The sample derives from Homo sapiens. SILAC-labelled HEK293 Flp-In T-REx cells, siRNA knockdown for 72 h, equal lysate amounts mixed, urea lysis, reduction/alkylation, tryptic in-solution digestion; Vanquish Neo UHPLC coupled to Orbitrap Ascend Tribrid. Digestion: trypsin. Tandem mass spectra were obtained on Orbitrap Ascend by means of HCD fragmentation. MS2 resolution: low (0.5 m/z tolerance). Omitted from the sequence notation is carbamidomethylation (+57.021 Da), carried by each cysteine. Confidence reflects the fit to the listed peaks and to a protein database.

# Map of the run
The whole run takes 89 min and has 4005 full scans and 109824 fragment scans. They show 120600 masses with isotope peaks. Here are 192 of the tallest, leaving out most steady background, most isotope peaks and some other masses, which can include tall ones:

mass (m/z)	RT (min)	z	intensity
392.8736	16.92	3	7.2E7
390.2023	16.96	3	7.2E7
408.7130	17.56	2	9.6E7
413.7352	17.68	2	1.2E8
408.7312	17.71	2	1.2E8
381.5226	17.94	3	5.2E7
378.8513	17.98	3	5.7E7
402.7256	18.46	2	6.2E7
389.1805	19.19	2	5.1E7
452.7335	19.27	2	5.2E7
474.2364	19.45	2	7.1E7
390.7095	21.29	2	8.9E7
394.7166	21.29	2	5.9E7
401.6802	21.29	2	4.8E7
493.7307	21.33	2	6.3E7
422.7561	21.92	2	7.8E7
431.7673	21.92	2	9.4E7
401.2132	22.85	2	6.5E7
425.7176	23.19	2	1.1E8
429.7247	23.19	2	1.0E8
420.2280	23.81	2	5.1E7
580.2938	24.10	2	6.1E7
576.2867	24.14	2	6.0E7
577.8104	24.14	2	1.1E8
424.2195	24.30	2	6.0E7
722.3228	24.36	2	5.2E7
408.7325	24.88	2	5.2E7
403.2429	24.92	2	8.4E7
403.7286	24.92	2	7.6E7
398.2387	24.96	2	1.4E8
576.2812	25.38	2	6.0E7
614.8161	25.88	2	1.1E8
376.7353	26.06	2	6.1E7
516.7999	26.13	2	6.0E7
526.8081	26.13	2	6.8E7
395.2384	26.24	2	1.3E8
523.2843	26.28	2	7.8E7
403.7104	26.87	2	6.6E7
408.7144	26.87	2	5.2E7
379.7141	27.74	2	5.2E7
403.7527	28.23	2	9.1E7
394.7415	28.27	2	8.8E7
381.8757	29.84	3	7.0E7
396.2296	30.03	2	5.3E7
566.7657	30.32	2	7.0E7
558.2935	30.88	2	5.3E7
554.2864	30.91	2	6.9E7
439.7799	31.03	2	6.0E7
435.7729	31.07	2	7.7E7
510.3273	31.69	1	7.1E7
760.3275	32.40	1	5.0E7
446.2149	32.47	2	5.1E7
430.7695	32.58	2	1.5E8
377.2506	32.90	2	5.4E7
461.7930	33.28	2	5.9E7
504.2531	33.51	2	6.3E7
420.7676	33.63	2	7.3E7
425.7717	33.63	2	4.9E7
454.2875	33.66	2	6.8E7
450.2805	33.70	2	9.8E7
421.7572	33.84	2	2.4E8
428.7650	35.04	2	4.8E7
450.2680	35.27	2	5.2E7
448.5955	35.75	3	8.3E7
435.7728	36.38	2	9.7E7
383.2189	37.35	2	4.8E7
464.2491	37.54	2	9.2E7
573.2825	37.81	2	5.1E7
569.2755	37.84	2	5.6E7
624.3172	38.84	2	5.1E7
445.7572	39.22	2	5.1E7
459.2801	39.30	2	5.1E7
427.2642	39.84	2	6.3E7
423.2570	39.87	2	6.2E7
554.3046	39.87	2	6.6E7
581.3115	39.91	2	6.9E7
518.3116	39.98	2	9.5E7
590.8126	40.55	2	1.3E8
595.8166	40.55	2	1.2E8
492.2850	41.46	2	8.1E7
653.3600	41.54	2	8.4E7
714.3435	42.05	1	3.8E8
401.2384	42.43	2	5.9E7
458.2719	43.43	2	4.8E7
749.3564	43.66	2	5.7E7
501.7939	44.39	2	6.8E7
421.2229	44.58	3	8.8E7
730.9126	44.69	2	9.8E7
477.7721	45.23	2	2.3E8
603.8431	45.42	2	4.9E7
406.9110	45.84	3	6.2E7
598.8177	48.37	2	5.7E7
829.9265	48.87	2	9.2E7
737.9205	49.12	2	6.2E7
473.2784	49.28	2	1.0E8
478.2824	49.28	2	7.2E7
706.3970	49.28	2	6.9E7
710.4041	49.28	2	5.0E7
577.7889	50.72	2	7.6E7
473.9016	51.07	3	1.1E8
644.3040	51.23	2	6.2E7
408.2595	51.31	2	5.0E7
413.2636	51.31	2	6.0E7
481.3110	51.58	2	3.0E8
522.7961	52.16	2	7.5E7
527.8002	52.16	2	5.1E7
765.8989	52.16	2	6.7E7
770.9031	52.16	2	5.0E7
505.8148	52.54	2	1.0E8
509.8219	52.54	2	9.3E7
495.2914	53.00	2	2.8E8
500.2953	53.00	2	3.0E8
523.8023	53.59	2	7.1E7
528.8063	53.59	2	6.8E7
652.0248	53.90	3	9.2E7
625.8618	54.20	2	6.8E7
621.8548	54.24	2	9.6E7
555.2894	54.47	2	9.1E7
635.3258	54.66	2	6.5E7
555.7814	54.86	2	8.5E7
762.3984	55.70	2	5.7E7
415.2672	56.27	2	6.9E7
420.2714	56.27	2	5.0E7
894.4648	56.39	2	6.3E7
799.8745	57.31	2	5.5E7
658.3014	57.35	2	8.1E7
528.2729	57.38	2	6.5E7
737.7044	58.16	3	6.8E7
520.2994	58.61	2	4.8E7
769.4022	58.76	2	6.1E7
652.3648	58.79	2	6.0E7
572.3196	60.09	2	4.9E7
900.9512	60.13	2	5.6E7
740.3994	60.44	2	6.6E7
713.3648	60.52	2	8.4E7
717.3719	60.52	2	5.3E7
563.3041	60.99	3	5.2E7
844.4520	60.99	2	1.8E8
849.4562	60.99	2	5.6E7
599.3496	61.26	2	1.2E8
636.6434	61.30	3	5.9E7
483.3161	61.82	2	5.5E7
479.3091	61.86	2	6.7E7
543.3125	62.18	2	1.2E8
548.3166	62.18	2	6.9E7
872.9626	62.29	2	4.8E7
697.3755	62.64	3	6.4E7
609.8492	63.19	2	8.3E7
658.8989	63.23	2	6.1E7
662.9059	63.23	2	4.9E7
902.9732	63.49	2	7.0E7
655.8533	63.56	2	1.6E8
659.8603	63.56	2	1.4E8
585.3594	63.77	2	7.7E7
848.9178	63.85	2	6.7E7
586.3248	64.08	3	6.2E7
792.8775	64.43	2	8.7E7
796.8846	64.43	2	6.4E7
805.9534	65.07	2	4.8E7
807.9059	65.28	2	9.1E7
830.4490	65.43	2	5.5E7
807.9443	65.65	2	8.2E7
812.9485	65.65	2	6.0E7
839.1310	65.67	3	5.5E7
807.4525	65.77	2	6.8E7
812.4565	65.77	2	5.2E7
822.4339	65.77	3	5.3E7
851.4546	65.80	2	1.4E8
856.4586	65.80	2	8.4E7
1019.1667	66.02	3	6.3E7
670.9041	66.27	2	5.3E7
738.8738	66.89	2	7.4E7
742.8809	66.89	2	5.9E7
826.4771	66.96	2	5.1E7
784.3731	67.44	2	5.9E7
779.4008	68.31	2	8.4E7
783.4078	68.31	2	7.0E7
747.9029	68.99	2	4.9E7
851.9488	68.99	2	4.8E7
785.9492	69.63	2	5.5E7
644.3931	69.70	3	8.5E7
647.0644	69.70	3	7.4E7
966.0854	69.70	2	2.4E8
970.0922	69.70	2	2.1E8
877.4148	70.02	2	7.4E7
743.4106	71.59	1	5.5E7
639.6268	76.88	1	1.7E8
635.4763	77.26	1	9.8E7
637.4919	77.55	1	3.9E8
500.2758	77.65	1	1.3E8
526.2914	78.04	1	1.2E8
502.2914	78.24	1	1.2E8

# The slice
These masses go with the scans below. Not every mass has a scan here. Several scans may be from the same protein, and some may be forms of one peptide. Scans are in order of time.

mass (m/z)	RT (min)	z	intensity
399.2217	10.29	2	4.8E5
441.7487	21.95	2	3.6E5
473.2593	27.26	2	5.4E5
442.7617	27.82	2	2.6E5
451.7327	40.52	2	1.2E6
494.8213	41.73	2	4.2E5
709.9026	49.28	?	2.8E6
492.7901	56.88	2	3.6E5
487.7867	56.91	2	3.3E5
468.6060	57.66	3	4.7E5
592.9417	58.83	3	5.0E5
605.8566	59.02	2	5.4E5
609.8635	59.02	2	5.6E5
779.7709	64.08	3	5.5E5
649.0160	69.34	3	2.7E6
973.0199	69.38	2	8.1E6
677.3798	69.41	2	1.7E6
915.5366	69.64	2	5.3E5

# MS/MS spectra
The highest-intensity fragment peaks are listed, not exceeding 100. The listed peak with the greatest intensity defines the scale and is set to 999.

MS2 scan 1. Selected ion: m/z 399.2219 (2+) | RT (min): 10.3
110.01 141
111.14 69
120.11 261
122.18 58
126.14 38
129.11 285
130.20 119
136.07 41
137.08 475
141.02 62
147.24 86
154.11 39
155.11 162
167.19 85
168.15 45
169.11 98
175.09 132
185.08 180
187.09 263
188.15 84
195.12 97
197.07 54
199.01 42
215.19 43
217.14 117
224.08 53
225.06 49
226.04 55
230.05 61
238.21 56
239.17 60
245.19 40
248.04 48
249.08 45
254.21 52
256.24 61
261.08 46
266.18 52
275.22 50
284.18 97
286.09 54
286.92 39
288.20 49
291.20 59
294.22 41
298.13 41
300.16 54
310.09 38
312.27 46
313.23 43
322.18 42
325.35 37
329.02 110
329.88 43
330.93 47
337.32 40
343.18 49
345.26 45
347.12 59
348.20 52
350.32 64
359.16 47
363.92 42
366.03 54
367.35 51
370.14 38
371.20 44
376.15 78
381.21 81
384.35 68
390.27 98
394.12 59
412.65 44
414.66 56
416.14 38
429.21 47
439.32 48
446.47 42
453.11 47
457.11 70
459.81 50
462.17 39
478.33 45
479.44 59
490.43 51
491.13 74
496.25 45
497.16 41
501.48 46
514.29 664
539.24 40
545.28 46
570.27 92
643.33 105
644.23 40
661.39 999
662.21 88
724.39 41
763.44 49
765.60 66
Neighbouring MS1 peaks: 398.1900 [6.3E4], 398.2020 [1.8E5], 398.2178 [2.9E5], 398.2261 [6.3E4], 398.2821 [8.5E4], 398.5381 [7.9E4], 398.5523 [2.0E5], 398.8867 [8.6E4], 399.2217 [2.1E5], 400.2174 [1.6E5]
Explained peaks: 120.11 imm(F), 167.19 y1-18, 185.08 y1, 256.24 a2, 266.18 b2-18, 284.18 b2, 390.27 precursor-18^2+, 496.25 y5-18, 514.29 y5, 643.33 y6-18, 661.39 y6, 662.21 y6 isotope
Peptide: K(+8)FGQGSR(+10)
Chance of being right: 0.99

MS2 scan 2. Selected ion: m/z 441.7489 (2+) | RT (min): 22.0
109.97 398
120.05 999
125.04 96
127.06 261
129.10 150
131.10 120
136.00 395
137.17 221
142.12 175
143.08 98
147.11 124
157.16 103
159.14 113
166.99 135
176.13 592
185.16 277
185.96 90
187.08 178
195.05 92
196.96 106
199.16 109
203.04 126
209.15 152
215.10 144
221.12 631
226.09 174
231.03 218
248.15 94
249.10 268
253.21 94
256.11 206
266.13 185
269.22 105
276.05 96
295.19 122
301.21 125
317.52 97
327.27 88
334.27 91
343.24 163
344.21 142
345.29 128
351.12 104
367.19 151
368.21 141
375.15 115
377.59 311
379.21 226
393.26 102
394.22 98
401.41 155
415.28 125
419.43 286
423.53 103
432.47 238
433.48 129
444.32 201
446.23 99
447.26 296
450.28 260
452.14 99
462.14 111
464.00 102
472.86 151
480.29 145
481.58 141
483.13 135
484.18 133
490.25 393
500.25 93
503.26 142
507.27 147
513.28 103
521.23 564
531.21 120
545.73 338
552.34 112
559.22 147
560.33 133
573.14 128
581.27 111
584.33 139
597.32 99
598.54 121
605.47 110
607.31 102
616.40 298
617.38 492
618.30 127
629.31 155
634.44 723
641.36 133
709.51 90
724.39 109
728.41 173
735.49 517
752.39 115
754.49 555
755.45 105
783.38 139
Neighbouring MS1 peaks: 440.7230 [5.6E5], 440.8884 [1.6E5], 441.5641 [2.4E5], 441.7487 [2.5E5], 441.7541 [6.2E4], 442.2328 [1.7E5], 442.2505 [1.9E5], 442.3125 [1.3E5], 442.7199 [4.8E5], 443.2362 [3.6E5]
Explained peaks: 109.97 imm(H), 221.12 a2, 231.03 b2-18, 249.10 b2, 256.11 y2, 334.27 a3, 393.26 y3, 450.28 y4, 490.25 b5, 521.23 y5, 634.44 y6, 728.41 b7, 735.49 y7
Peptide: FTLAGHTK(+8)
Chance of being right: 0.99

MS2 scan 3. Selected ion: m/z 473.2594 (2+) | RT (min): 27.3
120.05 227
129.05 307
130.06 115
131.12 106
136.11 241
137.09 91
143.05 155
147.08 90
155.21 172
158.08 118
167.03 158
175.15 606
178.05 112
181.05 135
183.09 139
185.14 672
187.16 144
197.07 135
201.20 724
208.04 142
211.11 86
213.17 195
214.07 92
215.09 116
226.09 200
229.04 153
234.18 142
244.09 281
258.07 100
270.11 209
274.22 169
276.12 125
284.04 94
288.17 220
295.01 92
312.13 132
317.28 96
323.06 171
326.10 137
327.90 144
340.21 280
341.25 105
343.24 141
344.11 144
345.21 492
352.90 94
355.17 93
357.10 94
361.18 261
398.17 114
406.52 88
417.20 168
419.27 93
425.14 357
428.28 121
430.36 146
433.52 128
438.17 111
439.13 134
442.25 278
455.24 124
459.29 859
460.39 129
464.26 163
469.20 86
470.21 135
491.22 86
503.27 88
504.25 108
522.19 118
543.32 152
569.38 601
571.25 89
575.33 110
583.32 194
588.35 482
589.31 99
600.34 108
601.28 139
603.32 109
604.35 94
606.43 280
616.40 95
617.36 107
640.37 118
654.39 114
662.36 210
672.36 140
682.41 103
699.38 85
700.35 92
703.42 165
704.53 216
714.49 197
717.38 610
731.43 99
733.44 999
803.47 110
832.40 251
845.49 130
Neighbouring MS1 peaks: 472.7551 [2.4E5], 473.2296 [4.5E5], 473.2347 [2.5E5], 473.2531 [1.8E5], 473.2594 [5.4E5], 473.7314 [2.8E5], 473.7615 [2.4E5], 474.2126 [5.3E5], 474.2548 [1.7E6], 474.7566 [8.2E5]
Explained peaks: 120.05 imm(F), 155.21 y1, 185.14 a2, 213.17 b2, 270.11 y2, 417.20 y3, 442.25 b5, 464.26 precursor-18^2+, 504.25 y4, 575.33 y5, 662.36 y6, 733.44 y7, 832.40 y8
Peptide: IVASASFDK(+8)
Chance of being right: 0.99

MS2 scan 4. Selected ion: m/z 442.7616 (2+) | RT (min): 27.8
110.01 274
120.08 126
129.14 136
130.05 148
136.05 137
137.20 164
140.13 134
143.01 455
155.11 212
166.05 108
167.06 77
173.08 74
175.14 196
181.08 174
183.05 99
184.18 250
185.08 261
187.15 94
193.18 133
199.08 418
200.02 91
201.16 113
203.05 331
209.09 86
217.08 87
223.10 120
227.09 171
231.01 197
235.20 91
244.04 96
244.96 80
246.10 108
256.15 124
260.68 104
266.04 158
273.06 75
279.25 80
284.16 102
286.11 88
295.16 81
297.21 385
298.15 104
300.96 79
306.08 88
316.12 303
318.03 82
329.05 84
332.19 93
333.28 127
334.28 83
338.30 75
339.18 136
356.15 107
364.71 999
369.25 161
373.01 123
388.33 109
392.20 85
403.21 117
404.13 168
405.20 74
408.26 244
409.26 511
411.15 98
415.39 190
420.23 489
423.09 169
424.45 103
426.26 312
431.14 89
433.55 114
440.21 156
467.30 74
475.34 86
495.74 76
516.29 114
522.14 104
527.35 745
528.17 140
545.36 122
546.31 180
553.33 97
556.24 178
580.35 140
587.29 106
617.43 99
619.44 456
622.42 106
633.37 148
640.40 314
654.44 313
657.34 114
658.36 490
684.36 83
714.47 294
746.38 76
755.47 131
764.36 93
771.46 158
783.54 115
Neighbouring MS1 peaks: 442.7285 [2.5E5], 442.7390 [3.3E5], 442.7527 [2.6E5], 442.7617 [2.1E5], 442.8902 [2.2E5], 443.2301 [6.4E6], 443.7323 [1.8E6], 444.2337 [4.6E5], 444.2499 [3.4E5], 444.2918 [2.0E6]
Explained peaks: 155.11 y1, 203.05 a2, 231.01 b2, 256.15 y2, 332.19 b3, 369.25 y3, 440.21 y4, 516.29 b5, 553.33 y5, 654.44 y6, 783.54 y7
Peptide: TETLALTK(+8)
Chance of being right: 0.90

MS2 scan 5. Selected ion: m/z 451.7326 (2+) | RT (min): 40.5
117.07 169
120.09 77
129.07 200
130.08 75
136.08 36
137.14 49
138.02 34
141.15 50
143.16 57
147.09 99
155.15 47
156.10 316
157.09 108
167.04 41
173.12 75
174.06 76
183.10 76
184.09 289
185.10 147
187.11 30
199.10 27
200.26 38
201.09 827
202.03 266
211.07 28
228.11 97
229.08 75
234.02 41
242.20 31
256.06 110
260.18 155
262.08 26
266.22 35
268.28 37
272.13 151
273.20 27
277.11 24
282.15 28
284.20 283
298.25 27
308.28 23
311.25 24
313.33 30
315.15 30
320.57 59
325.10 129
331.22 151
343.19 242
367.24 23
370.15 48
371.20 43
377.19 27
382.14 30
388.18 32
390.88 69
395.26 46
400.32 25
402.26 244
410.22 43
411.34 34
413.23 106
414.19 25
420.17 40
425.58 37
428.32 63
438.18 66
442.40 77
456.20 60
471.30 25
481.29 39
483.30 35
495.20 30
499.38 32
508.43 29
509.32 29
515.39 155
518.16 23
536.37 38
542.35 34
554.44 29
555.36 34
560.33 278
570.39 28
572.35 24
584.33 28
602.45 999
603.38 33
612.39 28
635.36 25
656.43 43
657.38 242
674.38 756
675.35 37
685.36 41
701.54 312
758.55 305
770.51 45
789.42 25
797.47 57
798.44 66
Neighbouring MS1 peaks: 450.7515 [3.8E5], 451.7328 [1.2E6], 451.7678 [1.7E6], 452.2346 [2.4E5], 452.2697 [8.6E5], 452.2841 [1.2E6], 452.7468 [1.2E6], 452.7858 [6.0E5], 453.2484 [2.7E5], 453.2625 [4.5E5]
Explained peaks: 120.09 imm(F), 185.10 y1, 201.09 a2, 266.22 y2-18, 284.20 y2, 315.15 a3, 325.10 b3-18, 343.19 b3, 395.26 y3-18, 413.23 y3, 414.19 y3 isotope, 542.35 y4-18, 560.33 y4, 657.38 y5-17, 674.38 y5, 675.35 y5 isotope
Peptide: DLNFEVR(+10)
Chance of being right: 0.99

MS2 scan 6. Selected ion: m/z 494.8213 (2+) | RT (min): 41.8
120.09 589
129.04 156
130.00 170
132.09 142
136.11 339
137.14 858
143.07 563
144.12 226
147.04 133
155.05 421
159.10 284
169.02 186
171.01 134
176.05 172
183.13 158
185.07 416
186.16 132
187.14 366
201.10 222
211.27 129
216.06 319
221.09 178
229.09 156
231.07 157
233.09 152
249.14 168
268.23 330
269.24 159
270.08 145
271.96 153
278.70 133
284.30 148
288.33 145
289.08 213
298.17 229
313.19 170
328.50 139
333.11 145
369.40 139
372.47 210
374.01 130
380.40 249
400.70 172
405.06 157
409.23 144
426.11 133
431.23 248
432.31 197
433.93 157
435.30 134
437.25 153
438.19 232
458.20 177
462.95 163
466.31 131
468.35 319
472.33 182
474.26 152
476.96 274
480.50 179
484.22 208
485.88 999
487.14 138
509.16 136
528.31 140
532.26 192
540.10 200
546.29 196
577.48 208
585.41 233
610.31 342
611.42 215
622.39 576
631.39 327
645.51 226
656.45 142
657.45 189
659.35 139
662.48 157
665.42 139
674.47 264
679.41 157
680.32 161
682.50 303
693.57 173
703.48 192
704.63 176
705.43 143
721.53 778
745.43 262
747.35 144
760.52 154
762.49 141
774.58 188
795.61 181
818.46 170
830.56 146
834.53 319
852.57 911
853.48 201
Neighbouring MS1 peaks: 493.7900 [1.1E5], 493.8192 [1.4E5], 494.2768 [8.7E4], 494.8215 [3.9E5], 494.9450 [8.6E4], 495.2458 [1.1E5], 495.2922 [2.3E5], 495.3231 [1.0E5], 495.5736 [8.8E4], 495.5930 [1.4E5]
Explained peaks: 137.14 y1-18, 155.05 y1, 176.05 b2-18, 268.23 y2, 485.88 precursor-18^2+, 622.39 b6, 665.42 y6-17, 682.50 y6, 703.48 b7-18, 721.53 b7, 795.61 y7, 834.53 b8, 852.57 y8, 853.48 y8 isotope
Peptide: K(+8)GISDLVLK(+8)
Chance of being right: 0.99

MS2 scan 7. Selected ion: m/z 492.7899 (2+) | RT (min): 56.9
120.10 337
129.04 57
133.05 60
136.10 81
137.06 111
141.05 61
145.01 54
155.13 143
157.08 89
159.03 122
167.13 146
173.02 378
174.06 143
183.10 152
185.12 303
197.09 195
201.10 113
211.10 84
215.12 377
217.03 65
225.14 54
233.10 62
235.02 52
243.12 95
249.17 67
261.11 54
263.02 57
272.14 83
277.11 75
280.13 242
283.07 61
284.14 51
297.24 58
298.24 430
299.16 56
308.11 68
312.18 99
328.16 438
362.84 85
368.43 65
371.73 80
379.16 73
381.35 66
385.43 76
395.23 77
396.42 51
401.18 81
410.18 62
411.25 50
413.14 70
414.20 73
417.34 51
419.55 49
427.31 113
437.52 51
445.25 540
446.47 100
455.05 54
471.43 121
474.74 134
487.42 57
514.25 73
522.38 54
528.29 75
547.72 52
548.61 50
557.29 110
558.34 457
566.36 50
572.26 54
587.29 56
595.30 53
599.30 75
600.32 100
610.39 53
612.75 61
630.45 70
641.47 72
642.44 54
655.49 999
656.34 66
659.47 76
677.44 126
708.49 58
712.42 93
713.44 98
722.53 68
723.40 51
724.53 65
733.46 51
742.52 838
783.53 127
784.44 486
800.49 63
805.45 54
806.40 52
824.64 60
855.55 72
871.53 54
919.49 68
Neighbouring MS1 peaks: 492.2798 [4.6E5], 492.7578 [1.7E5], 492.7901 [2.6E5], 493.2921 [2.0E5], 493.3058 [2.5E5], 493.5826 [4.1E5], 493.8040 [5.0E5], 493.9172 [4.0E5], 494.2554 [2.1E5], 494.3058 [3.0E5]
Explained peaks: 120.10 imm(F), 167.13 y1-18, 185.12 y1, 215.12 a2, 225.14 b2-18, 243.12 b2, 280.13 y2-18 or y4^2+, 298.24 y2, 312.18 b3-18, 328.16 y5^2+, 427.31 b4 or y3-18, 445.25 y3, 522.38 b5-18, 558.34 y4, 655.49 y5, 656.34 y5 isotope, 724.53 y6-18, 742.52 y6, 800.49 b7, 855.55 y7
Peptide: ELSPLFLR(+10)
Chance of being right: 0.99

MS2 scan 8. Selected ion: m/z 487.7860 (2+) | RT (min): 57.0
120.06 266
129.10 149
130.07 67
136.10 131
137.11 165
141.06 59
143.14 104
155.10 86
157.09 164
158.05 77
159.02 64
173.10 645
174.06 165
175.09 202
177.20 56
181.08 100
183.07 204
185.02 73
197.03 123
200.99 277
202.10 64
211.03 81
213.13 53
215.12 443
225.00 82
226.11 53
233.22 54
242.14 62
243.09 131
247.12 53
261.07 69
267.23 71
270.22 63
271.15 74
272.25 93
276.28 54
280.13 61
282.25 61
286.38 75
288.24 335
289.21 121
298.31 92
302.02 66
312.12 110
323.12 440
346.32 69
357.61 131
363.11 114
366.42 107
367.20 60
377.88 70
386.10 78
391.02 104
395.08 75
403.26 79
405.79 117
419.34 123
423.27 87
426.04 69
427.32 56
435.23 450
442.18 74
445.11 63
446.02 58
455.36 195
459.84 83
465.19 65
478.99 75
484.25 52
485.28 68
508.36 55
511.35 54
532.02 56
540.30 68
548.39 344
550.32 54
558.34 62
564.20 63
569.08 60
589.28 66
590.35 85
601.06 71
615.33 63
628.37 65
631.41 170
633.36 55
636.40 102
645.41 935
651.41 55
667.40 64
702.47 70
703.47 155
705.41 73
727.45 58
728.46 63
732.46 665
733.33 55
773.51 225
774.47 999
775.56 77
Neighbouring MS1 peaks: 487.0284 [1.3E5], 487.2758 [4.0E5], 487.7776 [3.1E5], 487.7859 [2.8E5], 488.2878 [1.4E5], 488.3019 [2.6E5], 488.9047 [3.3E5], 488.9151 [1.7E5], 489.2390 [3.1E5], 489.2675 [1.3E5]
Against scan 7, this peptide measures about 10.01 Da lighter. The peaks in common include scan 7's b2. Shifted by that mass: that scan's y1 to 175.09, y2 to 288.24, y3 to 435.23, y4 to 548.39, y5 to 645.41.
Explained peaks: 120.06 imm(F), 157.09 y1-18, 175.09 y1, 215.12 a2, 243.09 b2, 270.22 y2-18, 271.15 y2-17, 288.24 y2, 312.12 b3-18, 323.12 y5^2+, 423.27 y7^2+, 435.23 y3, 540.30 b5, 548.39 y4, 628.37 y5-17, 645.41 y5, 732.46 y6, 733.33 y6 isotope
Peptide: ELSPLFLR
Chance of being right: 0.99

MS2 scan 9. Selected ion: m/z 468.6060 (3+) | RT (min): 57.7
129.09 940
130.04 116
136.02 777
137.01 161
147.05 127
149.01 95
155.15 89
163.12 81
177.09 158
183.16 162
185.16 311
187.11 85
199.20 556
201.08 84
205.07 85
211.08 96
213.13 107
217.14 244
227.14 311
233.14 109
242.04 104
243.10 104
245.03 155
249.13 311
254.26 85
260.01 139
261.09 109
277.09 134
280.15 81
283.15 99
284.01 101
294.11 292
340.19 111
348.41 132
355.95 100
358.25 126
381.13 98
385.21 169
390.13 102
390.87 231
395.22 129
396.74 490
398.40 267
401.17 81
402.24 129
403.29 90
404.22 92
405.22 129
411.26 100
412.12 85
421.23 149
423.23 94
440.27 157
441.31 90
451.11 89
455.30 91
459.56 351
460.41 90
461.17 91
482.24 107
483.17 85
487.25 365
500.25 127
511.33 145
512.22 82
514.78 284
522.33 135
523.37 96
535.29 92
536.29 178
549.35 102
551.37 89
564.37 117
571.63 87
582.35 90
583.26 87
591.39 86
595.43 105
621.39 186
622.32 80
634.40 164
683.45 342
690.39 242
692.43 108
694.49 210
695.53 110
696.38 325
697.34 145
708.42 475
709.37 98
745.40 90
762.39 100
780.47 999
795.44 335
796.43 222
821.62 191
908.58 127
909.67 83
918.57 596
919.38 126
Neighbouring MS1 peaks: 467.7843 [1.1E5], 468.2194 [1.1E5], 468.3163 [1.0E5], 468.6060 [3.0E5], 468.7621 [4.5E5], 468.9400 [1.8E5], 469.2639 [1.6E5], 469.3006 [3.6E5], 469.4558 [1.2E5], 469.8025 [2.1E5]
Explained peaks: 185.16 y1, 199.20 a2, 227.14 b2, 358.25 b3, 404.22 y3-17, 411.26 y7^2+, 421.23 y3, 459.56 y8^2+, 621.39 y5, 622.32 y5 isotope, 696.38 b6, 697.34 b6 isotope, 708.42 y6, 709.37 y6 isotope, 918.57 y8, 919.38 y8 isotope
Peptide: LLMQPLSSIHVR(+10)
Chance of being right: 0.99

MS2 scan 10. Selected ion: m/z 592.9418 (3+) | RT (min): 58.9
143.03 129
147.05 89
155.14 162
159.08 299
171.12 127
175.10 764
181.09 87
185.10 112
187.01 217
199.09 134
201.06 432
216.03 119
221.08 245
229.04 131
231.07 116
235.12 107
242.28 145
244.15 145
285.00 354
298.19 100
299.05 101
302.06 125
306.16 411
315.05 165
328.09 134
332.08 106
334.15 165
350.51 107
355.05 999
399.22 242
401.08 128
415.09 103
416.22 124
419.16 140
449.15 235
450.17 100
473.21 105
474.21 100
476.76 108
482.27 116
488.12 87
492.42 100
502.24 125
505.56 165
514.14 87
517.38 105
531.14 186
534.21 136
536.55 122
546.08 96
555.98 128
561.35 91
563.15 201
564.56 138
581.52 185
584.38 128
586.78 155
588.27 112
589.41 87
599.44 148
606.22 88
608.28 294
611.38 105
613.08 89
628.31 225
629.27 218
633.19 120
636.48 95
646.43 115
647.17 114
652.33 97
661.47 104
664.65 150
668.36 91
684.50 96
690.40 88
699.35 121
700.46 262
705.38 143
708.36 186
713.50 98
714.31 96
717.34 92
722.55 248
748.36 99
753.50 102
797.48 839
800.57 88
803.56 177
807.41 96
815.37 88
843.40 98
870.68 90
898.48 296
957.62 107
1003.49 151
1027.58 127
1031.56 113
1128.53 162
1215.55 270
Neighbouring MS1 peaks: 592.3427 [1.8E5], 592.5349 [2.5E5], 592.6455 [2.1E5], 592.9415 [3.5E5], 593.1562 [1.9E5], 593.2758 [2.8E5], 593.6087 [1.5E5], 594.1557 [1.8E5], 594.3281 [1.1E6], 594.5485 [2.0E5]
Explained peaks: 155.14 y1, 159.08 imm(W), 306.16 a2, 315.05 y2, 334.15 b2, 399.22 y3-17 or y6^2+, 416.22 y3, 449.15 b3, 514.14 y8^2+, 563.15 y4, 608.28 y10^2+ or b10^2+, 700.46 y5, 722.55 y12^2+, 797.48 y6, 815.37 y13^2+, 898.48 y7, 1027.58 y8, 1128.53 y9, 1215.55 y10
Peptide: FWDLSTETPHFTCK(+8)
Chance of being right: 0.99

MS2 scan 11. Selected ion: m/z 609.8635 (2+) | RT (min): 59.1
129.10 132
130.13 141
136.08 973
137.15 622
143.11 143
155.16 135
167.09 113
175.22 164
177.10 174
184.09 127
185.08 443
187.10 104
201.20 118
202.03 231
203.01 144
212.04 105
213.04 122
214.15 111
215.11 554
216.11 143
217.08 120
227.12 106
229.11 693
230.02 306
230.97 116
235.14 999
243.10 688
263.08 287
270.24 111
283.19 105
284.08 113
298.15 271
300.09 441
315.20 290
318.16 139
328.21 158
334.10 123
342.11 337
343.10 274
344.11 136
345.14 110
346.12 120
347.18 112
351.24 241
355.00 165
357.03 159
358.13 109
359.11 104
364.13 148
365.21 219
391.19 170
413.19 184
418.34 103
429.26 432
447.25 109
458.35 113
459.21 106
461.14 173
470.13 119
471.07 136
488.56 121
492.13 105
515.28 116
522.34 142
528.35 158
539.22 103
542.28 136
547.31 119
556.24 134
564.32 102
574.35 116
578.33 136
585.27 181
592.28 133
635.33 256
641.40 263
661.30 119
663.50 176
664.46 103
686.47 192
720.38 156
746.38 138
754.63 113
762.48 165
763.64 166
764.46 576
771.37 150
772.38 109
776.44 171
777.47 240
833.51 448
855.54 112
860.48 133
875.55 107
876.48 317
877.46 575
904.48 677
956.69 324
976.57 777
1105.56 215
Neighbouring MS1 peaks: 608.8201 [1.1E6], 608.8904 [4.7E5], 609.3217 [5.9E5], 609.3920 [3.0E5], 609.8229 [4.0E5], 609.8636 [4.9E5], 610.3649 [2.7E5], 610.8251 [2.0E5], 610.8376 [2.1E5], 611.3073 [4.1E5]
Explained peaks: 229.11 y2, 235.14 a2, 263.08 b2, 346.12 b3-18, 364.13 b3, 365.21 y3, 447.25 b4-18, 528.35 y4, 578.33 b5, 641.40 y5, 754.63 y6, 855.54 y7, 956.69 y8
Peptide: YVTTLLYK(+8)PI
Chance of being right: 0.99

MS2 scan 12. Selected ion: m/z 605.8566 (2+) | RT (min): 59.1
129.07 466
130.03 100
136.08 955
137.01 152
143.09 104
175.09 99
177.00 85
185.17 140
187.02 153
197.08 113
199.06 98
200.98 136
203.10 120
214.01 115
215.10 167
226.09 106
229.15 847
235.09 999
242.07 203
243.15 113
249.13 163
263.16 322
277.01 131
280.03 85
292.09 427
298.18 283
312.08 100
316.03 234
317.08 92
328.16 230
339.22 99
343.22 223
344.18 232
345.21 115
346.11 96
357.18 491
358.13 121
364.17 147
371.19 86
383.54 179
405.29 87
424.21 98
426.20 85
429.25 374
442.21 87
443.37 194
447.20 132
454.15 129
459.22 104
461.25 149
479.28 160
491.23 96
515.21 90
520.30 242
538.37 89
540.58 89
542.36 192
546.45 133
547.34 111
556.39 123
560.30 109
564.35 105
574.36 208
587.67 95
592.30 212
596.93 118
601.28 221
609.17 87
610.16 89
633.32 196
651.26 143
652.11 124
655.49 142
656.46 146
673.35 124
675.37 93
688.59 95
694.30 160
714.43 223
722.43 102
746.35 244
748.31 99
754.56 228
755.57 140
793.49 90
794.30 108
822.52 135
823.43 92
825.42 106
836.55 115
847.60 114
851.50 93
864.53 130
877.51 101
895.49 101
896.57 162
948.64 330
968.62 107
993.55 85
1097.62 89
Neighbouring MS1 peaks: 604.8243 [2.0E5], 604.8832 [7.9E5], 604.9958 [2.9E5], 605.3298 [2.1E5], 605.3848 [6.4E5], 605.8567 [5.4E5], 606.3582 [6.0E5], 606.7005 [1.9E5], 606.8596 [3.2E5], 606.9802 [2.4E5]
Compared with scan 11, this peptide measures about 8.01 Da lighter. The peaks in common include scan 11's b2, b3 and y2. Moved by the same mass: scan 11's y3 to 357.18, y4 to 520.30, y5 to 633.32, y6 to 746.35, y7 to 847.60.
Explained peaks: 229.15 y2, 235.09 a2, 263.16 b2, 339.22 y3-18, 357.18 y3, 358.13 y3 isotope, 364.17 b3, 447.20 b4-18, 520.30 y4, 560.30 b5-18, 596.93 precursor-18^2+, 633.32 y5, 673.35 b6-18, 746.35 y6, 847.60 y7, 948.64 y8
Peptide: YVTTLLYKPI
Chance of being right: 0.99

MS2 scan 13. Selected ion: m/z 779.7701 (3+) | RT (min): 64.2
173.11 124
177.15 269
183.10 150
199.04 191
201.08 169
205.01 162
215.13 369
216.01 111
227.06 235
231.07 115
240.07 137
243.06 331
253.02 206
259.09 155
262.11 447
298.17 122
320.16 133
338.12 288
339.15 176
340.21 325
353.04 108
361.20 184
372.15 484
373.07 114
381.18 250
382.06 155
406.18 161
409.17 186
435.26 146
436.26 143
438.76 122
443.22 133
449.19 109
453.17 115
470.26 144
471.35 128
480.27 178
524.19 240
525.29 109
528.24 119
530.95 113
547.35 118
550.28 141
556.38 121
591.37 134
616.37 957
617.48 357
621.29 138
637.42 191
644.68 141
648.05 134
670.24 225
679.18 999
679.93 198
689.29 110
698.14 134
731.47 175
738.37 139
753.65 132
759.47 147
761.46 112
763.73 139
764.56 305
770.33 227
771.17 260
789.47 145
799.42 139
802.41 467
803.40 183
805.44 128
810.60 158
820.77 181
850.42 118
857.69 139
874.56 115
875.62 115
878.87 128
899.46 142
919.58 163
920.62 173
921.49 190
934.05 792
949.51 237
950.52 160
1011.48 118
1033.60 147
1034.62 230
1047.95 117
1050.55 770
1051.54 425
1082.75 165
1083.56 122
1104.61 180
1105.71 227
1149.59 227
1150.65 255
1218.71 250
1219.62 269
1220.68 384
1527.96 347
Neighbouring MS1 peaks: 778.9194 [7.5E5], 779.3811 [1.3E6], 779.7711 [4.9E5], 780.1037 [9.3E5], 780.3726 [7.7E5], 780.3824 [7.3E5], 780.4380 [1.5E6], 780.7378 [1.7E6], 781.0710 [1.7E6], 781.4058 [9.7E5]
Explained peaks: -
Peptide: unknown

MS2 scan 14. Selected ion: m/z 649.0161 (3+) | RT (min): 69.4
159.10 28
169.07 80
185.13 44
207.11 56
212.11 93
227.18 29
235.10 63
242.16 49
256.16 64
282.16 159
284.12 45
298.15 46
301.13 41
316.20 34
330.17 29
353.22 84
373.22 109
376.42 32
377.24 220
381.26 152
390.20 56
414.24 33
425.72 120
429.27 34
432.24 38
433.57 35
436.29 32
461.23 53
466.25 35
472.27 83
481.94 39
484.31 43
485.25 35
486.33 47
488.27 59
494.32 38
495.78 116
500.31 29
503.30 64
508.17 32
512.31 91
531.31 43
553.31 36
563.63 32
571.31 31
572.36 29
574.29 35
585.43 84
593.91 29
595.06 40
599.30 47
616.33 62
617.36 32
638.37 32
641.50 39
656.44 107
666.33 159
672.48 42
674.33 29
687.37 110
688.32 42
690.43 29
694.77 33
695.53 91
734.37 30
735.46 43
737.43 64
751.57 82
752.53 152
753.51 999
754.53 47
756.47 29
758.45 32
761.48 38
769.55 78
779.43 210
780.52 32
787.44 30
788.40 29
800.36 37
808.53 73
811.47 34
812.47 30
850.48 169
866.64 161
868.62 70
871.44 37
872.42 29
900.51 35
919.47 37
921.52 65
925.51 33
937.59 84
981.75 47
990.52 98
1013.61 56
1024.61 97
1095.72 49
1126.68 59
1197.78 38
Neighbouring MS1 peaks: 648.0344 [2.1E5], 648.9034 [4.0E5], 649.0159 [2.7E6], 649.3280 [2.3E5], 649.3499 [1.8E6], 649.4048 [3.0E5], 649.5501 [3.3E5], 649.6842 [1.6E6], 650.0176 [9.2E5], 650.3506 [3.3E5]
Explained peaks: 207.11 a2, 235.10 b2, 242.16 y2, 373.22 y3, 377.24 y7^2+, 425.72 b8^2+, 472.27 y4, 495.78 b10-18^2+, 508.17 b4, 585.43 y5, 656.44 y6, 666.33 b6, 735.46 y7-18, 753.51 y7, 754.53 y7 isotope, 779.43 b7, 780.52 b7 isotope, 850.48 b8, 866.64 y8, 921.52 b9, 937.59 y9, 990.52 b10-18, 1024.61 y10, 1095.72 y11
Peptide: YAICSALAASALPALVMSK(+8)
Chance of being right: 0.99

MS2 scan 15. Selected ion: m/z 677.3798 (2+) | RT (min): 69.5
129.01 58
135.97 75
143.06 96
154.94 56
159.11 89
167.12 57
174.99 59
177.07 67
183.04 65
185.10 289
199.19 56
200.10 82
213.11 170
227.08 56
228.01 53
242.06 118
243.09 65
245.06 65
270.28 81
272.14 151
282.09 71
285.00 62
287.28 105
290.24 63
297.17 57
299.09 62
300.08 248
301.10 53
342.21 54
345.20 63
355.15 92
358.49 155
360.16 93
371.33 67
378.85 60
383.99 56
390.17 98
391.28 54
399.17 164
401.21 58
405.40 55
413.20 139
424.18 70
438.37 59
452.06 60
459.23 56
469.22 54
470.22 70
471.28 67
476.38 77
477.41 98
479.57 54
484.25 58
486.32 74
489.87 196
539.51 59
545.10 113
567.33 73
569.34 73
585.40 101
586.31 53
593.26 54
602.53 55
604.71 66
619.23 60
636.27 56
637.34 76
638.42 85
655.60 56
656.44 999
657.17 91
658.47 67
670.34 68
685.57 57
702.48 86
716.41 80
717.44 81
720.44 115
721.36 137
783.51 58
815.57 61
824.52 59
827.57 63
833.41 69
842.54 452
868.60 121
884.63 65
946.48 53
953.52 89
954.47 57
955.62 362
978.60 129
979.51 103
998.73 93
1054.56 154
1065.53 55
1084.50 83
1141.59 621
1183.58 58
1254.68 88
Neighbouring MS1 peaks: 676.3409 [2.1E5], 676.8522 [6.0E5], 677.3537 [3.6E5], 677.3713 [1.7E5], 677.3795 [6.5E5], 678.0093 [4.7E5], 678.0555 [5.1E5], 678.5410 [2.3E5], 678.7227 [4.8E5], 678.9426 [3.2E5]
Explained peaks: 159.11 imm(W), 167.12 y1-18, 185.10 y1 or a2, 213.11 b2, 242.06 y2, 270.28 b3, 282.09 y3-17, 299.09 y3, 399.17 b4, 484.25 a5, 656.44 y6, 670.34 a6, 842.54 y7, 955.62 y8, 1084.50 y9, 1141.59 y10, 1254.68 y11
Peptide: VLGELWPLFGGR(+10)
Chance of being right: 0.99

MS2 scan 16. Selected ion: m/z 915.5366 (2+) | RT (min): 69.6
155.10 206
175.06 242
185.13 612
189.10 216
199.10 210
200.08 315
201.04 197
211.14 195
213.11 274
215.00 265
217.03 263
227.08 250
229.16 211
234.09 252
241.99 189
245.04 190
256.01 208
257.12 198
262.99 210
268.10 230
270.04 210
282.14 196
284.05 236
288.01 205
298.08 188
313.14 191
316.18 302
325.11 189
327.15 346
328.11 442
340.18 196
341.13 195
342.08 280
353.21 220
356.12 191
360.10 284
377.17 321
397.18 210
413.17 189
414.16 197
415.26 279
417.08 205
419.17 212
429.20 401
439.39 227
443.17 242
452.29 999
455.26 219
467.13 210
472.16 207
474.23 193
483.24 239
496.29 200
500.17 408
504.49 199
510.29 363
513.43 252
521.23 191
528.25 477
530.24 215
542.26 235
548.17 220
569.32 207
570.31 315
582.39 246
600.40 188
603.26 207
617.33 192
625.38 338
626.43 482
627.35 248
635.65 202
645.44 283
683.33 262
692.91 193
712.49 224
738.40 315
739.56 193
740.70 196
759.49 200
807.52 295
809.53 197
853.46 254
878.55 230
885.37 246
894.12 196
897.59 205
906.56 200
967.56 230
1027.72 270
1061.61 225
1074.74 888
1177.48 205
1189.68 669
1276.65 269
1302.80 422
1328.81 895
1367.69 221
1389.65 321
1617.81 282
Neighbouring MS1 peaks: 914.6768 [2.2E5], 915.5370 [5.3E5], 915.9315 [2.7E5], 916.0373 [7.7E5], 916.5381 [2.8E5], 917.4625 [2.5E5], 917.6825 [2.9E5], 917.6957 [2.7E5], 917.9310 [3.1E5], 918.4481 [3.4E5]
Explained peaks: 155.10 y1, 185.13 a2, 213.11 b2, 282.14 b3-18, 397.18 b4-18, 415.26 b4, 452.29 y4, 510.29 b5-18, 528.25 b5, 738.40 b7-18, 739.56 b7-18 isotope, 807.52 y7, 809.53 y15^2+, 853.46 b8, 878.55 y8, 906.56 precursor-18^2+, 1074.74 y10, 1189.68 y11, 1302.80 y12, 1617.81 y15
Peptide: LVSDIIDPVALEIPLSK(+8)
Chance of being right: 0.99

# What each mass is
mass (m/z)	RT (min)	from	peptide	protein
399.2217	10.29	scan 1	K(+8)FGQGSR(+10)	RPS29
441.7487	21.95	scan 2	FTLAGHTK(+8)	WDR5
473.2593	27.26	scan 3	IVASASFDK(+8)	NLE1
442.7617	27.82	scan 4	TETLALTK(+8)	RIF1
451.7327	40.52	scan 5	DLNFEVR(+10)	ABCD3
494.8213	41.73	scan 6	K(+8)GISDLVLK(+8)	ABCD3
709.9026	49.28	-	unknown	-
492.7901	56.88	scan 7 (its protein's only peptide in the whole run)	ELSPLFLR(+10)	UTP20 (rests on one peptide)
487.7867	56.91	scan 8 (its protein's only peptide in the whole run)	ELSPLFLR	UTP20 (rests on one peptide)
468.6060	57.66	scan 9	LLMQPLSSIHVR(+10)	RIF1
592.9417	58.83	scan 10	FWDLSTETPHFTCK(+8)	NLE1
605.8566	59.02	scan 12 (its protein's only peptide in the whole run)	YVTTLLYKPI	PRKAB1 (or a close relative) (rests on one peptide)
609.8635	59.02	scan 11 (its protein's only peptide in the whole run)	YVTTLLYK(+8)PI	PRKAB1 (or a close relative) (rests on one peptide)
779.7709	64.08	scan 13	unknown	-
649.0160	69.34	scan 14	YAICSALAASALPALVMSK(+8)	RPL4
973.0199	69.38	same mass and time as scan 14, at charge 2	YAICSALAASALPALVMSK(+8)	RPL4
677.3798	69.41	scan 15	VLGELWPLFGGR(+10)	ABCD3
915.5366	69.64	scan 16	LVSDIIDPVALEIPLSK(+8)	RIF1

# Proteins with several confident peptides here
- Scans 3 and 10: 2 peptides of Notchless protein homolog 1 (NLE1, Q9NVX2). These scans cover residues 140-153 and 386-394 of its 485 residues.
- Scans 4, 9 and 16: 3 peptides of Telomere-associated protein RIF1 (RIF1, Q5UIP0). These scans cover residues 319-338 and 2399-2415 of its 2472 residues.
- Scans 5, 6 and 15: 3 peptides of ATP-binding cassette sub-family D member 3 (ABCD3, P28288). These scans cover residues 458-464, 485-496 and 535-543 of its 659 residues.